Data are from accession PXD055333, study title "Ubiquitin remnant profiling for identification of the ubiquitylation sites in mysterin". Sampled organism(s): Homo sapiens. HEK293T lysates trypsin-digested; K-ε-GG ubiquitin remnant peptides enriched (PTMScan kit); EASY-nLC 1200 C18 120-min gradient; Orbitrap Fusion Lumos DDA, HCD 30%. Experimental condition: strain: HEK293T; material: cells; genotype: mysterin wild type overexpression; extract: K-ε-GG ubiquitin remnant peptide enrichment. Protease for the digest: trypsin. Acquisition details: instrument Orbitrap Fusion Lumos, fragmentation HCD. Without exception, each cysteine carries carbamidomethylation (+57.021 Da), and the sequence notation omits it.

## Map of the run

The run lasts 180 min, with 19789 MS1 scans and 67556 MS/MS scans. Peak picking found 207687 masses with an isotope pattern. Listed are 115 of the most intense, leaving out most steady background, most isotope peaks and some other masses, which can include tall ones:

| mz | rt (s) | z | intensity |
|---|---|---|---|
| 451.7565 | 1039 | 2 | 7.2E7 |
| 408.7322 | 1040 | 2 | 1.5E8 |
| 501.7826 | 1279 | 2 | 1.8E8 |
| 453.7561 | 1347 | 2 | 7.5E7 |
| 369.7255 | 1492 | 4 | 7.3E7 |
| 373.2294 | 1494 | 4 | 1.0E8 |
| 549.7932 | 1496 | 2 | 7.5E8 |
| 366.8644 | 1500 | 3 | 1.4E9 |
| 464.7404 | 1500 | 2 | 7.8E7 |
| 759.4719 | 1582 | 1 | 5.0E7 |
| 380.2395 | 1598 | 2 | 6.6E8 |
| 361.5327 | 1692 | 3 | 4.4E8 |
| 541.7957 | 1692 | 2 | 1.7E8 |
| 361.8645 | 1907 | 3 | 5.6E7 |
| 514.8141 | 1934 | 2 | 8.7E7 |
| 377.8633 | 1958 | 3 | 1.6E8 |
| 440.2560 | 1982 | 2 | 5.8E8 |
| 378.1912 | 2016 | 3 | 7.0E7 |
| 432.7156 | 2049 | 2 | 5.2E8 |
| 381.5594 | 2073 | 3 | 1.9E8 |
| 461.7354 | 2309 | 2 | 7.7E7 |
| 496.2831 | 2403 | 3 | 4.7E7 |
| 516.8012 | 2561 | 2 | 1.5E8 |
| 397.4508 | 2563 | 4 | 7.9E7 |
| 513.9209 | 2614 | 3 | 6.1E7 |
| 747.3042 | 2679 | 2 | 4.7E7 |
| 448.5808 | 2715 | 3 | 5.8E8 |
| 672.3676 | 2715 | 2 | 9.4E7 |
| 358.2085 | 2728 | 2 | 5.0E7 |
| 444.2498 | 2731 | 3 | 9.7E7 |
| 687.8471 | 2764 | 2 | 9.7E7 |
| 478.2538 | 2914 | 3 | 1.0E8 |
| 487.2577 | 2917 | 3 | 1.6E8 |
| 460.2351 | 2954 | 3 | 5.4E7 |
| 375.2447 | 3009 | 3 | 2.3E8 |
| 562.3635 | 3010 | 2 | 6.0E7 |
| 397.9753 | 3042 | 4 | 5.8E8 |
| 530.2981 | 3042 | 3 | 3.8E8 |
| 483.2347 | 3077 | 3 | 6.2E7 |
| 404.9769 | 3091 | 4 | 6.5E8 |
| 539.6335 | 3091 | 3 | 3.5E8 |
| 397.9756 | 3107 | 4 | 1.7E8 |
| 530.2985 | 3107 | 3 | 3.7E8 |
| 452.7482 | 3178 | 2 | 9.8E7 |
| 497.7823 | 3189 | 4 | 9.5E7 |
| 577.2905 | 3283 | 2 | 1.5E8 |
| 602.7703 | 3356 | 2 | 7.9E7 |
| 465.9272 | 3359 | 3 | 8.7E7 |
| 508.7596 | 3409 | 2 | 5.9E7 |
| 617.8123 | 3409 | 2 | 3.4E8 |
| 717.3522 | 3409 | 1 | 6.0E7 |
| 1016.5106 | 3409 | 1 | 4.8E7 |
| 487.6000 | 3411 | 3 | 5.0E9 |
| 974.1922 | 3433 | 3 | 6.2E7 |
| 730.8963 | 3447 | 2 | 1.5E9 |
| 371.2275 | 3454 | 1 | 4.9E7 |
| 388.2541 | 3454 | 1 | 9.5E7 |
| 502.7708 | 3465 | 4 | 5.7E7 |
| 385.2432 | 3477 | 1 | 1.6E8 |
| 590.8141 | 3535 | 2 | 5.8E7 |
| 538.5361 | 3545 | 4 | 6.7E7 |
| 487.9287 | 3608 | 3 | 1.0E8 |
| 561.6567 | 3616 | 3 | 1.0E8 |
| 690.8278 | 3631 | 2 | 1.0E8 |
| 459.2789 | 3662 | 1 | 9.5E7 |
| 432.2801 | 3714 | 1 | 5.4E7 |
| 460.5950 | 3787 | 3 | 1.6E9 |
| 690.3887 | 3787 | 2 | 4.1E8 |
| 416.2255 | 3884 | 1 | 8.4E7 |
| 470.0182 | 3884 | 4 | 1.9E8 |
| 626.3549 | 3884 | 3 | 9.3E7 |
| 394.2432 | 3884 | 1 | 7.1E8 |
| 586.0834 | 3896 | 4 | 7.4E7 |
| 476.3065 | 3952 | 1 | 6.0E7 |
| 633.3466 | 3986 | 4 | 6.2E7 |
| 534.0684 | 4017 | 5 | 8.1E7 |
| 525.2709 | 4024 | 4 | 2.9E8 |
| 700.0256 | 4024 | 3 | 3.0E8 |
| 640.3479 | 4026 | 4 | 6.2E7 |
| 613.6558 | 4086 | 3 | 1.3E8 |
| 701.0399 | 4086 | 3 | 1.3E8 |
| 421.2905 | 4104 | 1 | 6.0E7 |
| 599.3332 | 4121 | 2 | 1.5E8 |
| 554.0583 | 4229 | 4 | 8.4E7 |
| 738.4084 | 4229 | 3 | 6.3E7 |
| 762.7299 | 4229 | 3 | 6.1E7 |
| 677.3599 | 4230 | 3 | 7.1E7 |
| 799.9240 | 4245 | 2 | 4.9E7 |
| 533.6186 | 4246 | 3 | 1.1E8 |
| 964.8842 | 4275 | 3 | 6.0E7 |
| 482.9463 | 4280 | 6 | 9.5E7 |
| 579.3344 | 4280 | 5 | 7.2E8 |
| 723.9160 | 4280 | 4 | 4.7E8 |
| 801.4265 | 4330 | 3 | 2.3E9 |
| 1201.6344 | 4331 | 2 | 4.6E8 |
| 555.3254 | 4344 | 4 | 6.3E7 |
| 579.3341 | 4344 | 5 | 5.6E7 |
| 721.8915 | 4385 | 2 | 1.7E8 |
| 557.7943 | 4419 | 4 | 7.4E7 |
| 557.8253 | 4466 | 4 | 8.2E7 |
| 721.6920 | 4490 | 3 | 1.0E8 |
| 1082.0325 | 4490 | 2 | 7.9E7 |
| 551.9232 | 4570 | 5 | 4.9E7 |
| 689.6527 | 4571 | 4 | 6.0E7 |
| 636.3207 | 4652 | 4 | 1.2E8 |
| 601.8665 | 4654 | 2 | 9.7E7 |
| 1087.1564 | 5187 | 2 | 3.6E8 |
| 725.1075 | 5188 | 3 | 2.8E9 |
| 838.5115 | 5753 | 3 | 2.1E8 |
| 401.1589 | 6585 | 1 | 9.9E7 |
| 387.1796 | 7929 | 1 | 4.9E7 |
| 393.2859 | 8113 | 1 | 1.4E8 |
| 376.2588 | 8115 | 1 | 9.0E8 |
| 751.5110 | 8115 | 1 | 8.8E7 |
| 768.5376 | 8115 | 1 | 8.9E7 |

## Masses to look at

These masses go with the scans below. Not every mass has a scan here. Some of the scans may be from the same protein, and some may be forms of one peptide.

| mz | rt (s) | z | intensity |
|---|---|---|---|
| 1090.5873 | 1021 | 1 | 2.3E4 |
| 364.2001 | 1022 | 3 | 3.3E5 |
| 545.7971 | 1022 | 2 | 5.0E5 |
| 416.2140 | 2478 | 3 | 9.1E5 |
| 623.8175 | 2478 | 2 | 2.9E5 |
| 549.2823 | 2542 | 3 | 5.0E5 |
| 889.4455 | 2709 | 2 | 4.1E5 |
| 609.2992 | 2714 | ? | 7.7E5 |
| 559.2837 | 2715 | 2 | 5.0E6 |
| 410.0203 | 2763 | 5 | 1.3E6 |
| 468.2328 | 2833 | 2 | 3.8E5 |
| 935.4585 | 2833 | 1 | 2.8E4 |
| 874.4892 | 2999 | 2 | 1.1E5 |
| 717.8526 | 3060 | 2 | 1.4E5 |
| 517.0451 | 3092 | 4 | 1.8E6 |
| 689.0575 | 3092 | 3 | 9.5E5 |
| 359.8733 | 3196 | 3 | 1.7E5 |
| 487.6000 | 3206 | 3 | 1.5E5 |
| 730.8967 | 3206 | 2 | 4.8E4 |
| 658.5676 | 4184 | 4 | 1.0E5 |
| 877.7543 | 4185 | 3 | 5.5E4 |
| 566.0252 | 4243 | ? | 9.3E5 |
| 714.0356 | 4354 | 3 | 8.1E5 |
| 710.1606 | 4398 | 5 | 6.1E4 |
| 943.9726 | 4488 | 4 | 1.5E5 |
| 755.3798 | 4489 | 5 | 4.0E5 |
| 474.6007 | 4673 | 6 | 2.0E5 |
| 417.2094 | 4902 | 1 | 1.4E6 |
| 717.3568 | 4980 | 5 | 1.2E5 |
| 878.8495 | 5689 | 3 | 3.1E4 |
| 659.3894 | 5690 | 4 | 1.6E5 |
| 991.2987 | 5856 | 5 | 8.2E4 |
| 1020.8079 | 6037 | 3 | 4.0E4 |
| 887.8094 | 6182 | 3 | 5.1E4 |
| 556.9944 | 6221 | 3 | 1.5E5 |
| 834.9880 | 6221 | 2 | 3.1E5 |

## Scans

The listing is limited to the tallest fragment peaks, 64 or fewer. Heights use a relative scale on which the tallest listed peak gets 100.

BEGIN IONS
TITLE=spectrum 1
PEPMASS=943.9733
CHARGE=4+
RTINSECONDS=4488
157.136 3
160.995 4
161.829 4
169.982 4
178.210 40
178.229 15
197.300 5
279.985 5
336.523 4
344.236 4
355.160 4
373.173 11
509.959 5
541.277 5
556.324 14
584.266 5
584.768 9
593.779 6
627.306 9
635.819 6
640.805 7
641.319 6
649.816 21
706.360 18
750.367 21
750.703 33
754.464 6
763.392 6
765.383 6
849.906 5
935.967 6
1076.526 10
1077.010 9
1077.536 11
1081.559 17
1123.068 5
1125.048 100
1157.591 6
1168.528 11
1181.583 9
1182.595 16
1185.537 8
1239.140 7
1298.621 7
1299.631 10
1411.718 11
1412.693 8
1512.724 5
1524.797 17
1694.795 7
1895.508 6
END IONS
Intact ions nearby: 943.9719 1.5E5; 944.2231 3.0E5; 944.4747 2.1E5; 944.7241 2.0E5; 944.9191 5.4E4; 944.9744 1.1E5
Peak identities:
556.324 → y5
754.464 → y7 +VV
1081.559 → y10 +PDD
541.277 → y10^2+
849.906 → y15^2+
1076.526 → y20^2+
1125.048 → y21^2+ +P
750.367 → y21^3+
1181.583 → y22^2+ +I
373.173 → b3 +KDE
1185.537 → b10
1298.621 → b11 +L
649.816 → b11^2+
1411.718 → b12 +I
706.360 → b12^2+
1524.797 → b13 +I
1157.591 → b32^3+
355.160 → b3-H2O
1168.528 → b10-NH3
584.266 → b10-H2O^2+
584.768 → b10-NH3^2+
640.805 → b11-H2O^2+
750.703 → y21^3+ isotope
1299.631 → b11 isotope
Proposed sequence: KDEPK[+114.0429]SGEEALIIPPDAVAVDCKDPDDVVPVGQR, more likely than not, 75%; K[+114.0429]DEPKSGEEALIIPPDAVAVDCKDPDDVVPVGQR, less likely, 15%
Localization is not certain.

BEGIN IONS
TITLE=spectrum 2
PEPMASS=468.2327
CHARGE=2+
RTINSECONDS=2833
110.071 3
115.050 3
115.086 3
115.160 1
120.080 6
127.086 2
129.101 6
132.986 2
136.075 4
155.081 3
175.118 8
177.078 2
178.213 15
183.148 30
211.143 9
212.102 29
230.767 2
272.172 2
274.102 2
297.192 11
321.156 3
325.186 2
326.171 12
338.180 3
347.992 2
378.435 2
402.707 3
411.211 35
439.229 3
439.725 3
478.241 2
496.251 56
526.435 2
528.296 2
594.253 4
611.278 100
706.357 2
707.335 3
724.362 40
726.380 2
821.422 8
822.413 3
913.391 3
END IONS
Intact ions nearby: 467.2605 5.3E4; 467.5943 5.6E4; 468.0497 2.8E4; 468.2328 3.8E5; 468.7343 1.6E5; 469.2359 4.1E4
Peak identities:
175.118 → y1 +R
338.180 → y2 +Y
439.229 → y3 +T
496.251 → y4 +G
611.278 → y5 +D
724.362 → y6 +L
821.422 → y7 +P
411.211 → y7^2+
439.725 → y8^2+ +G
115.050 → b2 +GG
212.102 → b3 +P
325.186 → b4 +L
321.156 → y2-NH3
478.241 → y4-H2O
594.253 → y5-NH3
706.357 → y6-H2O
707.335 → y6-NH3
297.192 → a4
127.086 → internal GP-CO
155.081 → internal GP
183.148 → internal PL-CO
211.143 → internal PL
274.102 → internal DGT
326.171 → internal PLD
136.075 → imm(Y)
Proposed sequence: GGPLDGTYR, almost certain, 99%

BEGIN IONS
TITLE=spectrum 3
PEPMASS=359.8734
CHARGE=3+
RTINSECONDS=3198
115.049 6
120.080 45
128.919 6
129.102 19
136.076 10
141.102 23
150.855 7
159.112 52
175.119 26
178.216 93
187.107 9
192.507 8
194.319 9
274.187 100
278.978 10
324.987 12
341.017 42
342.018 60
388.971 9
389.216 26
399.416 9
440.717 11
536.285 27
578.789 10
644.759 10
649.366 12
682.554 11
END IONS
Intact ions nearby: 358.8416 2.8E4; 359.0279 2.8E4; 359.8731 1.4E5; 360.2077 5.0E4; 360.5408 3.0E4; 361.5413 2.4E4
Peak identities:
175.119 → y1 +R
274.187 → y2 +V
389.216 → y3 +D
536.285 → y4 +F
649.366 → y5 +I
187.107 → b2 +SV
159.112 → a2
120.080 → imm(F)
Proposed sequence: SVK[+114.0429]IFDVR, almost certain, 99%

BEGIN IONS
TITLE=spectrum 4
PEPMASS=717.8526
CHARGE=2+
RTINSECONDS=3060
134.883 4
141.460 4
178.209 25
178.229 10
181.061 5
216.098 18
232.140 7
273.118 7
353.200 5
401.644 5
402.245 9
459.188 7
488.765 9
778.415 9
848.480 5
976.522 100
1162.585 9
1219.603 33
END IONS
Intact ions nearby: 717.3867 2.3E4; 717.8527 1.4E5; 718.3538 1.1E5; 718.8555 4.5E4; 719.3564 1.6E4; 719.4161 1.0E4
Peak identities:
232.140 → y2 +GR
402.245 → y4 +AV
778.415 → y7 +YNV
976.522 → y9 +PT
488.765 → y9^2+
1162.585 → y11 +GE
1219.603 → y12 +G
216.098 → b2 +SQ
273.118 → b3 +G
459.188 → b5 +GE
Proposed sequence: SQGGEPTYNVAVGR, highly likely, 90%

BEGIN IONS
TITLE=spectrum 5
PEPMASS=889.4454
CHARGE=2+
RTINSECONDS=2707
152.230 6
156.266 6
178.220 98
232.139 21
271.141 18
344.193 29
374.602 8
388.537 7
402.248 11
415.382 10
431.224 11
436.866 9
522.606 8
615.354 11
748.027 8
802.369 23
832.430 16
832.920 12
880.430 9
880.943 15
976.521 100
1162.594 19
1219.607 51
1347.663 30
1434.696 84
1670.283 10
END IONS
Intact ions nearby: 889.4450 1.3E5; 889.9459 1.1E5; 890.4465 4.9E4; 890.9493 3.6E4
Relative to scan 4, this peptide measures about 343.19 Da heavier. The peaks in common include scan 4's y2, y4, y9, y11 and y12. Moved by the same mass: that scan's b5 to 802.369 (b7 here).
Peak identities:
232.139 → y2 +GR
402.248 → y4 +AV
615.354 → y6 +NV
976.521 → y9 +PTY
1162.594 → y11 +GE
1219.607 → y12 +G
1347.663 → y13 +Q
1434.696 → y14 +S
344.193 → b2 +TK[+114.0429]
431.224 → b3 +S
802.369 → b7
Proposed sequence: TK[+114.0429]SQGGEPTYNVAVGR, almost certain, 99%

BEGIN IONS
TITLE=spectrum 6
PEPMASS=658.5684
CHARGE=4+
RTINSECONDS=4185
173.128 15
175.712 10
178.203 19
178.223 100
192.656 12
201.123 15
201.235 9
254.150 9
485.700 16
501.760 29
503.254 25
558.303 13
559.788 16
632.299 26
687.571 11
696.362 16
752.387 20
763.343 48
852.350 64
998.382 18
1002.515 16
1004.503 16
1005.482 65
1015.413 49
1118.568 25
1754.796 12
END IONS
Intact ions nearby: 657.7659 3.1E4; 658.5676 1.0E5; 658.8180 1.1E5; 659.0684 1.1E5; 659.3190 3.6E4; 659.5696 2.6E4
Peak identities:
503.254 → y4
632.299 → y5 +E
763.343 → y6 +M
1005.482 → y7 +K[+114.0429]
1118.568 → y8 +I
559.788 → y8^2+
752.387 → y12^2+
852.350 → b7
1015.413 → b8 +Y
998.382 → b8-NH3
173.128 → internal SL-CO
201.123 → internal SL
Proposed sequence: LHQEDNDYINASLIK[+114.0429]MEEAQR, highly likely, 90%

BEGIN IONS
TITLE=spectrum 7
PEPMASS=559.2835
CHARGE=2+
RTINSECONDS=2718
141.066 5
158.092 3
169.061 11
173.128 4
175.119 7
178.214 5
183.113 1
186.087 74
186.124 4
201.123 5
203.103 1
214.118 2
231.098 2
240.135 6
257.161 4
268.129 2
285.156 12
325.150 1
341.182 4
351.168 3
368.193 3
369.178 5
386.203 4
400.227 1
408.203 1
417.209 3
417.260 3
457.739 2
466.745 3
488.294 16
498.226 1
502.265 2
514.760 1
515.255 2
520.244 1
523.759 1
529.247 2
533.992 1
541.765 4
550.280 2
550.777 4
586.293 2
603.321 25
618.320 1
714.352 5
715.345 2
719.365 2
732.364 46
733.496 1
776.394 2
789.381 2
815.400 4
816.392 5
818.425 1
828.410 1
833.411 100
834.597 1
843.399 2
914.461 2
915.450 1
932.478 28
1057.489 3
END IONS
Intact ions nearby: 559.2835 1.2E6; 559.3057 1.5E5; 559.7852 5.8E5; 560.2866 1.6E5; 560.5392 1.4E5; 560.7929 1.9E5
Peak identities:
175.119 → y1 +R
603.321 → y5
732.364 → y6 +E
833.411 → y7 +T
417.209 → y7^2+
515.255 → b4
715.345 → b6 +EA
828.410 → b7 +I
158.092 → y1-NH3
386.203 → y3-NH3
586.293 → y5-NH3
714.352 → y6-H2O
815.400 → y7-H2O
816.392 → y7-NH3
408.203 → y7-H2O^2+
498.226 → b4-NH3
550.280 → p-H2O^2+
550.777 → p-NH3^2+
203.103 → internal TE-CO
231.098 → internal TE
Proposed sequence: RQTEEAIDR, highly likely, 95%

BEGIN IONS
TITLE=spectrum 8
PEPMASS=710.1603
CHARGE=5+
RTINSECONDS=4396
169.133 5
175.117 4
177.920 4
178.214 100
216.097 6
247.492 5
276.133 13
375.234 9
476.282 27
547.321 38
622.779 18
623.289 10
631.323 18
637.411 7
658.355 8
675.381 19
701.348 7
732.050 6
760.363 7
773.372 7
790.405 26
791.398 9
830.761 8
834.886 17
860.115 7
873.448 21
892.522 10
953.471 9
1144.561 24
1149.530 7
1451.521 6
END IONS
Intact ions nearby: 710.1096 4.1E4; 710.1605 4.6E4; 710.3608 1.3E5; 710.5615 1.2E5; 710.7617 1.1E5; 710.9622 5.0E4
Peak identities:
175.117 → y1 +R
375.234 → y3 +SL
476.282 → y4 +T
547.321 → y5 +A
675.381 → y6 +Q
790.405 → y7 +D
953.471 → y8 +Y
216.097 → b2 +QS
834.886 → b15^2+
658.355 → y6-NH3
773.372 → y7-NH3
Proposed sequence: QSPVDIDTHTAKYDPSLK[+114.0429]PLSVSYDQATSLR, about even, 55%; QSPVDIDTHTAK[+114.0429]YDPSLKPLSVSYDQATSLR, less likely, 35%
Localization is not certain.

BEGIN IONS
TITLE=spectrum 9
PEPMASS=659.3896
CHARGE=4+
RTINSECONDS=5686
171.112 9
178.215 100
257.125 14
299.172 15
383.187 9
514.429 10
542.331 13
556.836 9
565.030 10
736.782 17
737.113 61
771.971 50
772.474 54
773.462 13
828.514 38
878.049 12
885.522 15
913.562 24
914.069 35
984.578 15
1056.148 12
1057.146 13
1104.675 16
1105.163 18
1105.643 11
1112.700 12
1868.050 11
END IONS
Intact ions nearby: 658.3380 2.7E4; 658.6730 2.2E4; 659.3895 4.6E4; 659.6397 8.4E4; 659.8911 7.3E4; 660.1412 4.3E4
Peak identities:
542.331 → y5
885.522 → y9
984.578 → y10 +V
1112.700 → y11 +K
556.836 → y11^2+
771.971 → y15^2+
828.514 → y16^2+ +L
878.049 → y17^2+ +V
913.562 → y18^2+ +A
1056.148 → y21^2+ +DGL
1104.675 → y22^2+ +P
736.782 → y22^3+
171.112 → b2 +AV
299.172 → b3 +Q
257.125 → internal QQ
772.474 → y15^2+ isotope
914.069 → y18^2+ isotope
Proposed sequence: AVQQPDGLAVLGIFLKVGSAKPGLQK, highly likely, 90%

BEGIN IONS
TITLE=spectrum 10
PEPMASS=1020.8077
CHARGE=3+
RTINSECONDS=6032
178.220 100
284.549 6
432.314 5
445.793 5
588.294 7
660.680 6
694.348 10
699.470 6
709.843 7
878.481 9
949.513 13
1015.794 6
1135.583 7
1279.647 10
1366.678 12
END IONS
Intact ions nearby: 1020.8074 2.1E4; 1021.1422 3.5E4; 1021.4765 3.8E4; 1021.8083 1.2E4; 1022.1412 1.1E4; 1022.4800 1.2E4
Peak identities:
694.348 → y5
878.481 → y7 +AI
949.513 → y8 +A
1135.583 → y9 +W
1279.647 → y11 +GS
1366.678 → y12 +S
Proposed sequence: [+42.0106]-MEMEK[+114.0429]EFEQIDKSGSWAAIYQDIR, about even, 50%; [+42.0106]-MEMEKEFEQIDK[+114.0429]SGSWAAIYQDIR, less likely, 35%
Localization is not certain.

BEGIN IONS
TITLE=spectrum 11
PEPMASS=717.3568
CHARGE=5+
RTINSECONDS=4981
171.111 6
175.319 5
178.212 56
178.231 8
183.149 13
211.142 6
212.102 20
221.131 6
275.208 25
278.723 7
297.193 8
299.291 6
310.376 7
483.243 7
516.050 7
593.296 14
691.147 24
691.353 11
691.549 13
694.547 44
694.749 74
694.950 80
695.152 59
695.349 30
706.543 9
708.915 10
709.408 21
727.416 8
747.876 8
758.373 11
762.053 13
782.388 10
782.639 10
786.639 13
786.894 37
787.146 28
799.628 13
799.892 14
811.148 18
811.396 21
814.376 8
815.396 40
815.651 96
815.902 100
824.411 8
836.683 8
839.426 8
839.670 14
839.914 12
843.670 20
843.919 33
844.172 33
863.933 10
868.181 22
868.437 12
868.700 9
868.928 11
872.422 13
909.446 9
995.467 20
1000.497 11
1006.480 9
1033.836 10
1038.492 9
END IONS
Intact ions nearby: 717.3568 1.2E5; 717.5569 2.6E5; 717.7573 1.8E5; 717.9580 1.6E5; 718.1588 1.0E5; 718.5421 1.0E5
Peak identities:
275.208 → y2 +KK
727.416 → y6
1000.497 → y9 +GSE
593.296 → y11^2+ +GQ
872.422 → y16^2+
694.547 → y30^5+
212.102 → b3 +GGP
709.408 → y6-H2O
839.426 → y7-NH3
694.749 → y30^5+ isotope
694.950 → y30^5+ 2nd isotope
695.152 → y30^5+ 3rd isotope
Proposed sequence: GGPLDGTYRLIQFHFHWGSLDGQGSEHTVDKK, about even, 60%; none of these, about even, 40%

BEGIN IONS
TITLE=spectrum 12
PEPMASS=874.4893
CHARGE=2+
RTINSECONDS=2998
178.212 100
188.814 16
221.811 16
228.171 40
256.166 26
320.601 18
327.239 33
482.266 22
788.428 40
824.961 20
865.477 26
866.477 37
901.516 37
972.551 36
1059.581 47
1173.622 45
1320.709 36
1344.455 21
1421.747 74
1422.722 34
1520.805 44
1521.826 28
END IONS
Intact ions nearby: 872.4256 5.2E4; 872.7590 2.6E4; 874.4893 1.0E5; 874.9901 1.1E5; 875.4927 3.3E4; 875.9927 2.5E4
Peak identities:
788.428 → y6
901.516 → y7 +L
972.551 → y8 +A
1059.581 → y9 +S
1173.622 → y10 +N
1320.709 → y11 +F
1421.747 → y12 +T
1520.805 → y13 +V
824.961 → y14^2+ +K
228.171 → b2 +VK
327.239 → b3 +V
865.477 → p-H2O^2+
256.166 → internal ALA
Proposed sequence: VKVTFNSALAQK[+114.0429]EAK, about even, 60%; VKVTFNSALAQKEAK[+114.0429], about even, 40%
Localization is not certain.

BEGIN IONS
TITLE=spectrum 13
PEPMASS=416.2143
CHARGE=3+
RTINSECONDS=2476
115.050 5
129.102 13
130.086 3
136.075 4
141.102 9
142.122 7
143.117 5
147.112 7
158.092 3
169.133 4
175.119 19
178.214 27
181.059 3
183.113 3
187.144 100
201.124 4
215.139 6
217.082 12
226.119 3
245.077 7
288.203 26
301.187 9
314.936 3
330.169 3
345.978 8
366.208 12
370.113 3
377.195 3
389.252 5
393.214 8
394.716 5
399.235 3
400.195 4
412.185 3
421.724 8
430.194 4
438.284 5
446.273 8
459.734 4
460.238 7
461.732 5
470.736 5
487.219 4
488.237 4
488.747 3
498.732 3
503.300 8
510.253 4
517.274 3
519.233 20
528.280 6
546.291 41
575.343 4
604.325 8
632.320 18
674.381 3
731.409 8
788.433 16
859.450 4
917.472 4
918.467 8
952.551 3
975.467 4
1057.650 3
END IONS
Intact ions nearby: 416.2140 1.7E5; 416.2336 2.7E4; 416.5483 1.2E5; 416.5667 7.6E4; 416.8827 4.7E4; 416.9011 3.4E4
Peak identities:
175.119 → y1 +R
288.203 → y2 +L
546.291 → y4 +EE
788.433 → y5 +K[+114.0429]
394.716 → y5^2+
917.472 → y6 +E
215.139 → b2 +TI
330.169 → b3 +D
158.092 → y1-NH3
399.235 → y3-H2O
528.280 → y4-H2O
187.144 → a2
217.082 → internal DE-CO
245.077 → internal DE
487.219 → internal DEK[+114.0429]
Proposed sequence: TIDEK[+114.0429]EELR, almost certain, 99%

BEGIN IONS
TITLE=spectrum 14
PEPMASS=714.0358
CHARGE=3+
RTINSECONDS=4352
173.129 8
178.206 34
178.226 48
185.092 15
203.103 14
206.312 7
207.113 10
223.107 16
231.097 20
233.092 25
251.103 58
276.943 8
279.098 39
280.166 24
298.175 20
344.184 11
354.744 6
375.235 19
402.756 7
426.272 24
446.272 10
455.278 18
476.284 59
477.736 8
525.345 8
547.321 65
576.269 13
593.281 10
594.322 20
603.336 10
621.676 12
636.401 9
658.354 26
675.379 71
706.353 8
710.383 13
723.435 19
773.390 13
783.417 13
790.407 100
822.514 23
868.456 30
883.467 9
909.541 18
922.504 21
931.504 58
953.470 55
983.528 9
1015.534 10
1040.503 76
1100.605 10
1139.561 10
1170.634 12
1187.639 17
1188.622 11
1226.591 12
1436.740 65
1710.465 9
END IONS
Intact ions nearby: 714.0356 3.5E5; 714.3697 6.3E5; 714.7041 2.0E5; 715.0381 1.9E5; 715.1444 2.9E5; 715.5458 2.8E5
Peak identities:
375.235 → y3 +SLR
476.284 → y4 +T
547.321 → y5 +A
675.379 → y6 +Q
790.407 → y7 +D
953.470 → y8 +Y
1040.503 → y9 +S
1139.561 → y10 +V
1436.740 → y13 +PLS
931.504 → y17^2+
279.098 → b2 +YD
576.269 → b5 +PSL
1100.605 → b10
1187.639 → b11 +S
594.322 → b11^2+
658.354 → y6-NH3
922.504 → y17-H2O^2+
983.528 → b9-H2O
251.103 → a2
185.092 → internal PS
280.166 → internal PSL-H2O
298.175 → internal PSL
426.272 → internal PSLK
Proposed sequence: YDPSLKPLSVSYDQATSLR, almost certain, 99%

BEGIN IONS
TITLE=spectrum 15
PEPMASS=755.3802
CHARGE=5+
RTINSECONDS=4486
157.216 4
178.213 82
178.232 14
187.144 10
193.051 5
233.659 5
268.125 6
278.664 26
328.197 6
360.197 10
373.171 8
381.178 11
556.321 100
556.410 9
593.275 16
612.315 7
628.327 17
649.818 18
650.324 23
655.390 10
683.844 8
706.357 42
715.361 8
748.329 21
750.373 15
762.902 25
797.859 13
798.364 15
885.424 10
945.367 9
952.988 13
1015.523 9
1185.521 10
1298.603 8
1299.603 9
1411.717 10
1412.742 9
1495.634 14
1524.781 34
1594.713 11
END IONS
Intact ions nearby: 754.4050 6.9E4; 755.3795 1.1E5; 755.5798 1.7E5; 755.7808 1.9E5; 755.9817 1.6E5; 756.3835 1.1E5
Peak identities:
360.197 → y3 +GQR
556.321 → y5 +PV
278.664 → y5^2+
655.390 → y6 +V
328.197 → y6^2+
885.424 → y16^2+
750.373 → y21^3+
373.171 → b3 +KDE
1185.521 → b10
593.275 → b10^2+
1298.603 → b11 +L
649.818 → b11^2+
1411.717 → b12 +I
706.357 → b12^2+
1524.781 → b13 +I
762.902 → b13^2+
952.988 → b17^2+
381.178 → internal PPDA
650.324 → b11^2+ isotope
1299.603 → b11 isotope
Proposed sequence: KDEPK[+114.0429]SGEEALIIPPDAVAVDCKDPDDVVPVGQR, more likely than not, 70%; K[+114.0429]DEPKSGEEALIIPPDAVAVDCKDPDDVVPVGQR, less likely, 20%
Localization is not certain.

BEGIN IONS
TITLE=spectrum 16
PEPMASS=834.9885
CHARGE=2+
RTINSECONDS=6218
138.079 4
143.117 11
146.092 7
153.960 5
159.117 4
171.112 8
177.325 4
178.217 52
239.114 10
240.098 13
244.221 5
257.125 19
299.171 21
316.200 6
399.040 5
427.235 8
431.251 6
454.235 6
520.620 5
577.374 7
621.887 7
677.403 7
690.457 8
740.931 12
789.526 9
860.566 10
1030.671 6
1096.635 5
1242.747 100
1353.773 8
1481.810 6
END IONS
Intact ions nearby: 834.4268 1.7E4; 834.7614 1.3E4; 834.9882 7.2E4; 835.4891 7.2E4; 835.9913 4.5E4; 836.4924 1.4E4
Compared with scan 9, the neutral mass is about 965.57 Da lighter. Shared peaks include that scan's b2 and b3. Shifted by that mass, divided by the ion's charge: scan 9's y22^2+ to 621.887 (y12^2+ here).
Peak identities:
577.374 → y5
690.457 → y6 +L
789.526 → y7 +V
860.566 → y8 +A
1030.671 → y10 +GL
1242.747 → y12 +PD
621.887 → y12^2+
171.112 → b2 +AV
299.171 → b3 +Q
427.235 → b4 +Q
1353.773 → y13-NH3
677.403 → y13-NH3^2+
740.931 → y14-H2O^2+
143.117 → a2
257.125 → internal QQ
454.235 → internal PDGLA
Proposed sequence: AVQQPDGLAVLGIFLK, almost certain, 99%

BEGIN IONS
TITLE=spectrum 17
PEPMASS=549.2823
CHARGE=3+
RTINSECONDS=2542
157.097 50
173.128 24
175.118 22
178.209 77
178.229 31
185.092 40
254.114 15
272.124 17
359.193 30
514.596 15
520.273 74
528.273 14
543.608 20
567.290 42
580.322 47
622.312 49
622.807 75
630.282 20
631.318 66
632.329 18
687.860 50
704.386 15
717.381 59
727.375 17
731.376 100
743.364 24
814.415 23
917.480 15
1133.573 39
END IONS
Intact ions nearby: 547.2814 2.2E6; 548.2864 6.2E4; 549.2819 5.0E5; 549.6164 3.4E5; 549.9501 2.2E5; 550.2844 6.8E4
Peak identities:
175.118 → y1 +R
580.322 → y3 +YK[+114.0429]
717.381 → y4 +H
359.193 → y4^2+
1133.573 → y8
567.290 → y8^2+
631.318 → y9^2+ +Q
687.860 → y10^2+ +L
731.376 → y11^2+ +S
520.273 → y12^3+ +P
185.092 → b2 +SP
272.124 → b3 +S
622.312 → y9-H2O^2+
622.807 → y9-NH3^2+
254.114 → b3-H2O
157.097 → a2
543.608 → p-NH3^3+
Proposed sequence: SPSLQSETVHYK[+114.0429]R, almost certain, 99%

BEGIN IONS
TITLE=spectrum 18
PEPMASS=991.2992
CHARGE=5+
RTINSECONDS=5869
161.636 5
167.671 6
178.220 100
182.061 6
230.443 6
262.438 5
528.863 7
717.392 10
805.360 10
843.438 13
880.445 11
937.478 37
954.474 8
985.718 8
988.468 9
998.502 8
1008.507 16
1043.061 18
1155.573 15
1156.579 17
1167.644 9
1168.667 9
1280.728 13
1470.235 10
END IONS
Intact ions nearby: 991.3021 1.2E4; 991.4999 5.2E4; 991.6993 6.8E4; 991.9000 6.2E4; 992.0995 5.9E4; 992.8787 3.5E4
Peak identities: none made
Proposed sequence: not identified

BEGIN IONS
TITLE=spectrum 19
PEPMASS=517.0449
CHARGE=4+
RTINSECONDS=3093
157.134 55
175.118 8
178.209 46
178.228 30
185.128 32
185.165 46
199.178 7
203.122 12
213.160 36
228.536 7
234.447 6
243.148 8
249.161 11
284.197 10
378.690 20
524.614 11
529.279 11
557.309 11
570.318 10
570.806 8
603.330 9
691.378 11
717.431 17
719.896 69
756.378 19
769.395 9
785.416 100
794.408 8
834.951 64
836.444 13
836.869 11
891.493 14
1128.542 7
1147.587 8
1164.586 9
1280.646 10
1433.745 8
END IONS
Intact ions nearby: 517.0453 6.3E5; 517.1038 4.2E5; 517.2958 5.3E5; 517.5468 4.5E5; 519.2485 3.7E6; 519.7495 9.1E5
Peak identities:
717.431 → y7
570.318 → y11^2+
691.378 → y12^2+ +K[+114.0429]
719.896 → y13^2+ +G
785.416 → y14^2+ +M
834.951 → y15^2+ +V
891.493 → y16^2+ +I
185.128 → b2 +AL
284.197 → b3 +V
157.134 → a2
185.165 → internal LV-CO
213.160 → internal LV
243.148 → internal NK
Proposed sequence: ALVIVMGK[+114.0429]EGVHGGTLNKK, highly likely, 85%; none of these, less likely, 15%

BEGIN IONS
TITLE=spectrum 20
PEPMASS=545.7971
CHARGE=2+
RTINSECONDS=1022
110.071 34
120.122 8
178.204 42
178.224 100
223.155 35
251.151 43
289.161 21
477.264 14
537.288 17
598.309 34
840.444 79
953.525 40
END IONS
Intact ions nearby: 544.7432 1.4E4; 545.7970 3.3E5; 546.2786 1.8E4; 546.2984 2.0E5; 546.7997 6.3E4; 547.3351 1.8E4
Peak identities:
289.161 → y3 +GGR
598.309 → y6 +ATH
840.444 → y7 +K[+114.0429]
953.525 → y8 +L
477.264 → y8^2+
251.151 → b2 +HL
223.155 → a2
537.288 → p-NH3^2+
110.071 → imm(H)
Proposed sequence: HLK[+114.0429]ATHGGR, almost certain, 99%

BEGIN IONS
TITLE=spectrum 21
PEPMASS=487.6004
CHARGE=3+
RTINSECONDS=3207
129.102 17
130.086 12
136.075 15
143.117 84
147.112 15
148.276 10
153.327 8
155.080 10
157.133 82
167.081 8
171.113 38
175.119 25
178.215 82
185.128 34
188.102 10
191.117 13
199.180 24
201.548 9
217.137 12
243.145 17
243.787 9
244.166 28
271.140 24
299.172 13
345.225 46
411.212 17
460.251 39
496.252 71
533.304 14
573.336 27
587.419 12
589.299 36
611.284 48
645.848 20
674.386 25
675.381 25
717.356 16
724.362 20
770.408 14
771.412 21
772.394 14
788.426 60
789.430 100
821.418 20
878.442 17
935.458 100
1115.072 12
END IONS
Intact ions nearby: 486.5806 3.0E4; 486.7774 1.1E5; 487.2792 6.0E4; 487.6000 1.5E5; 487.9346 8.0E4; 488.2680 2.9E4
Relative to scan 2, this peptide measures about 525.33 Da heavier. Recurring here: that scan's y1, y4, y5, y6, y7 and y7^2+.
Peak identities:
175.119 → y1 +R
496.252 → y4 +GTY
611.284 → y5 +D
724.362 → y6 +L
821.418 → y7 +P
411.212 → y7^2+
878.442 → y8 +G
935.458 → y9 +G
589.299 → y10^2+ +K[+114.0429]
645.848 → y11^2+ +L
171.113 → b2 +AV
143.117 → a2
136.075 → imm(Y)
Proposed sequence: AVLK[+114.0429]GGPLDGTYR, almost certain, 99%

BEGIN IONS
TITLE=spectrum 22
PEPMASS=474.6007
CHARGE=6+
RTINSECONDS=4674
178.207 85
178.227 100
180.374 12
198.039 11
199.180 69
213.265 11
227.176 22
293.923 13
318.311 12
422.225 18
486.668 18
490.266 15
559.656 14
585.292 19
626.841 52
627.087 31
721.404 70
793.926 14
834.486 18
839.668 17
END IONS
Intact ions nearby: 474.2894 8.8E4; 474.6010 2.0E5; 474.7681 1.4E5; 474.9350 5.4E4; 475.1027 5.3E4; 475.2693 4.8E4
Peak identities:
422.225 → y4
585.292 → y5 +Y
227.176 → b2 +LL
626.841 → y12-H2O^2+
199.180 → a2
Proposed sequence: LLLPGELAK[+114.0429]HAVSEGTKAVTKYTSSK, less likely, 25%; LLLPGELAKHAVSEGTK[+114.0429]AVTKYTSSK, less likely, 15%; LLLPGELAKHAVSEGTKAVTK[+114.0429]YTSSK, less likely, 15%; none of these, about even, 45%
Localization is not certain.

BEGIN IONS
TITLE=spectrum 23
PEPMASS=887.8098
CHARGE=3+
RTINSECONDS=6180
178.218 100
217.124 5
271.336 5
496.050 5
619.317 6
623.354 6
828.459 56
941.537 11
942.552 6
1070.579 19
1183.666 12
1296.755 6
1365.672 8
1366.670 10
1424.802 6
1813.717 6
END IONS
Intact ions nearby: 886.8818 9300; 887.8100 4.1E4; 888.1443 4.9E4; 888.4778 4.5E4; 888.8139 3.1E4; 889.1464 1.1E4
Peak identities:
828.459 → y7
941.537 → y8 +I
1070.579 → y9 +E
1183.666 → y10 +L
1296.755 → y11 +L
1424.802 → y13 +GA
1365.672 → b12
1366.670 → b12 isotope
Proposed sequence: LYNNITFEELGALLEIPAAK[+114.0429]AEK, highly likely, 90%

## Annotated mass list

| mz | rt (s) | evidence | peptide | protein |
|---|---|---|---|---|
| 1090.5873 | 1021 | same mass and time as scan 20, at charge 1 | HLK[+114.0429]ATHGGR | APRT |
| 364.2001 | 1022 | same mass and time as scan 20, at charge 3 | HLK[+114.0429]ATHGGR | APRT |
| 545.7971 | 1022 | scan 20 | HLK[+114.0429]ATHGGR | APRT |
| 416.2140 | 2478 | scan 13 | TIDEK[+114.0429]EELR | UBAP1 |
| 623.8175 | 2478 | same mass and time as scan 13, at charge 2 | TIDEK[+114.0429]EELR | UBAP1 |
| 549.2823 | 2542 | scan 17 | SPSLQSETVHYK[+114.0429]R | MGRN1 |
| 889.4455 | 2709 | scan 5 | TK[+114.0429]SQGGEPTYNVAVGR | PFN2 (or a close relative) |
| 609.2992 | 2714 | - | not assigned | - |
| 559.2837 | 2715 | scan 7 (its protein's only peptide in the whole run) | RQTEEAIDR | DSE (rests on one peptide) |
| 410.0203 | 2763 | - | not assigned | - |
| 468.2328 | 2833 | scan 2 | GGPLDGTYR | CA2 |
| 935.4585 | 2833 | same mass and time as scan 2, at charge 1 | GGPLDGTYR | CA2 |
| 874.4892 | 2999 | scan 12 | VKVTFNSALAQK[+114.0429]EAK (site uncertain) | ITM2B |
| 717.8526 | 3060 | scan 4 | SQGGEPTYNVAVGR | PFN2 (or a close relative) |
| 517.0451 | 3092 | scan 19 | ALVIVMGK[+114.0429]EGVHGGTLNKK | PFN2 |
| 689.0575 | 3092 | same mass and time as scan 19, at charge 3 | ALVIVMGK[+114.0429]EGVHGGTLNKK | PFN2 |
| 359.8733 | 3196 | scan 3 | SVK[+114.0429]IFDVR | SEC13 |
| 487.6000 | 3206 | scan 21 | AVLK[+114.0429]GGPLDGTYR | CA2 |
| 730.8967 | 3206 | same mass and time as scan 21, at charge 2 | AVLK[+114.0429]GGPLDGTYR | CA2 |
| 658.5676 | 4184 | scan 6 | LHQEDNDYINASLIK[+114.0429]MEEAQR | PTPN1 |
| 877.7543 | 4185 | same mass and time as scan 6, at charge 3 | LHQEDNDYINASLIK[+114.0429]MEEAQR | PTPN1 |
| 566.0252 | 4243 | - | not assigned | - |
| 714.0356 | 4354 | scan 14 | YDPSLKPLSVSYDQATSLR | CA2 |
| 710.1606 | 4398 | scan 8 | QSPVDIDTHTAKYDPSLK[+114.0429]PLSVSYDQATSLR (site uncertain) | CA2 |
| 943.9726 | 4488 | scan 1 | KDEPK[+114.0429]SGEEALIIPPDAVAVDCKDPDDVVPVGQR (site uncertain) | ITM2B |
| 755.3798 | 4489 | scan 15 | KDEPK[+114.0429]SGEEALIIPPDAVAVDCKDPDDVVPVGQR (site uncertain) | ITM2B |
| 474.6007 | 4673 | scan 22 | LLLPGELAK[+114.0429]HAVSEGTKAVTKYTSSK (only a guess) | H2BC5 (or a close relative), if the peptide is right |
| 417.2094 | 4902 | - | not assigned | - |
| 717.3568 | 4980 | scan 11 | GGPLDGTYRLIQFHFHWGSLDGQGSEHTVDKK (uncertain) | CA2, if the peptide is right |
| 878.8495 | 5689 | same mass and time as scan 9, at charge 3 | AVQQPDGLAVLGIFLKVGSAKPGLQK | CA2 |
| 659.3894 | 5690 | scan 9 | AVQQPDGLAVLGIFLKVGSAKPGLQK | CA2 |
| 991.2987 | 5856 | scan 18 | not assigned | - |
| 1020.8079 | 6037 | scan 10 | [+42.0106]-MEMEK[+114.0429]EFEQIDKSGSWAAIYQDIR (site uncertain) | PTPN1 |
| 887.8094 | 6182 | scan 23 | LYNNITFEELGALLEIPAAK[+114.0429]AEK | COPS4 |
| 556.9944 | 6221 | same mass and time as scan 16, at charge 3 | AVQQPDGLAVLGIFLK | CA2 |
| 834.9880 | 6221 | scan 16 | AVQQPDGLAVLGIFLK | CA2 |

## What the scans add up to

- Scans 1, 12 and 15: 2 peptides of Integral membrane protein 2B (ITM2B, Q9Y287). These scans cover residues 2-50 of its 266 residues.
- Scans 2, 8, 9, 14, 16 and 21: 6 peptides of Carbonic anhydrase 2 (CA2, P00918). These scans cover residues 28-58, 77-89 and 133-158 of its 260 residues. Scan 11 may belong here too.
- Scans 4, 5 and 19: 3 peptides of Isoform IIb of Profilin-2 (PFN2, P35080-2). These scans cover residues 90-105 and 109-127 of its 140 residues. 2 of the peptides could also come from a close relative.
- Scans 6 and 10: 2 peptides of Tyrosine-protein phosphatase non-receptor type 1 (PTPN1, P18031). These scans cover residues 1-24 and 59-79 of its 435 residues.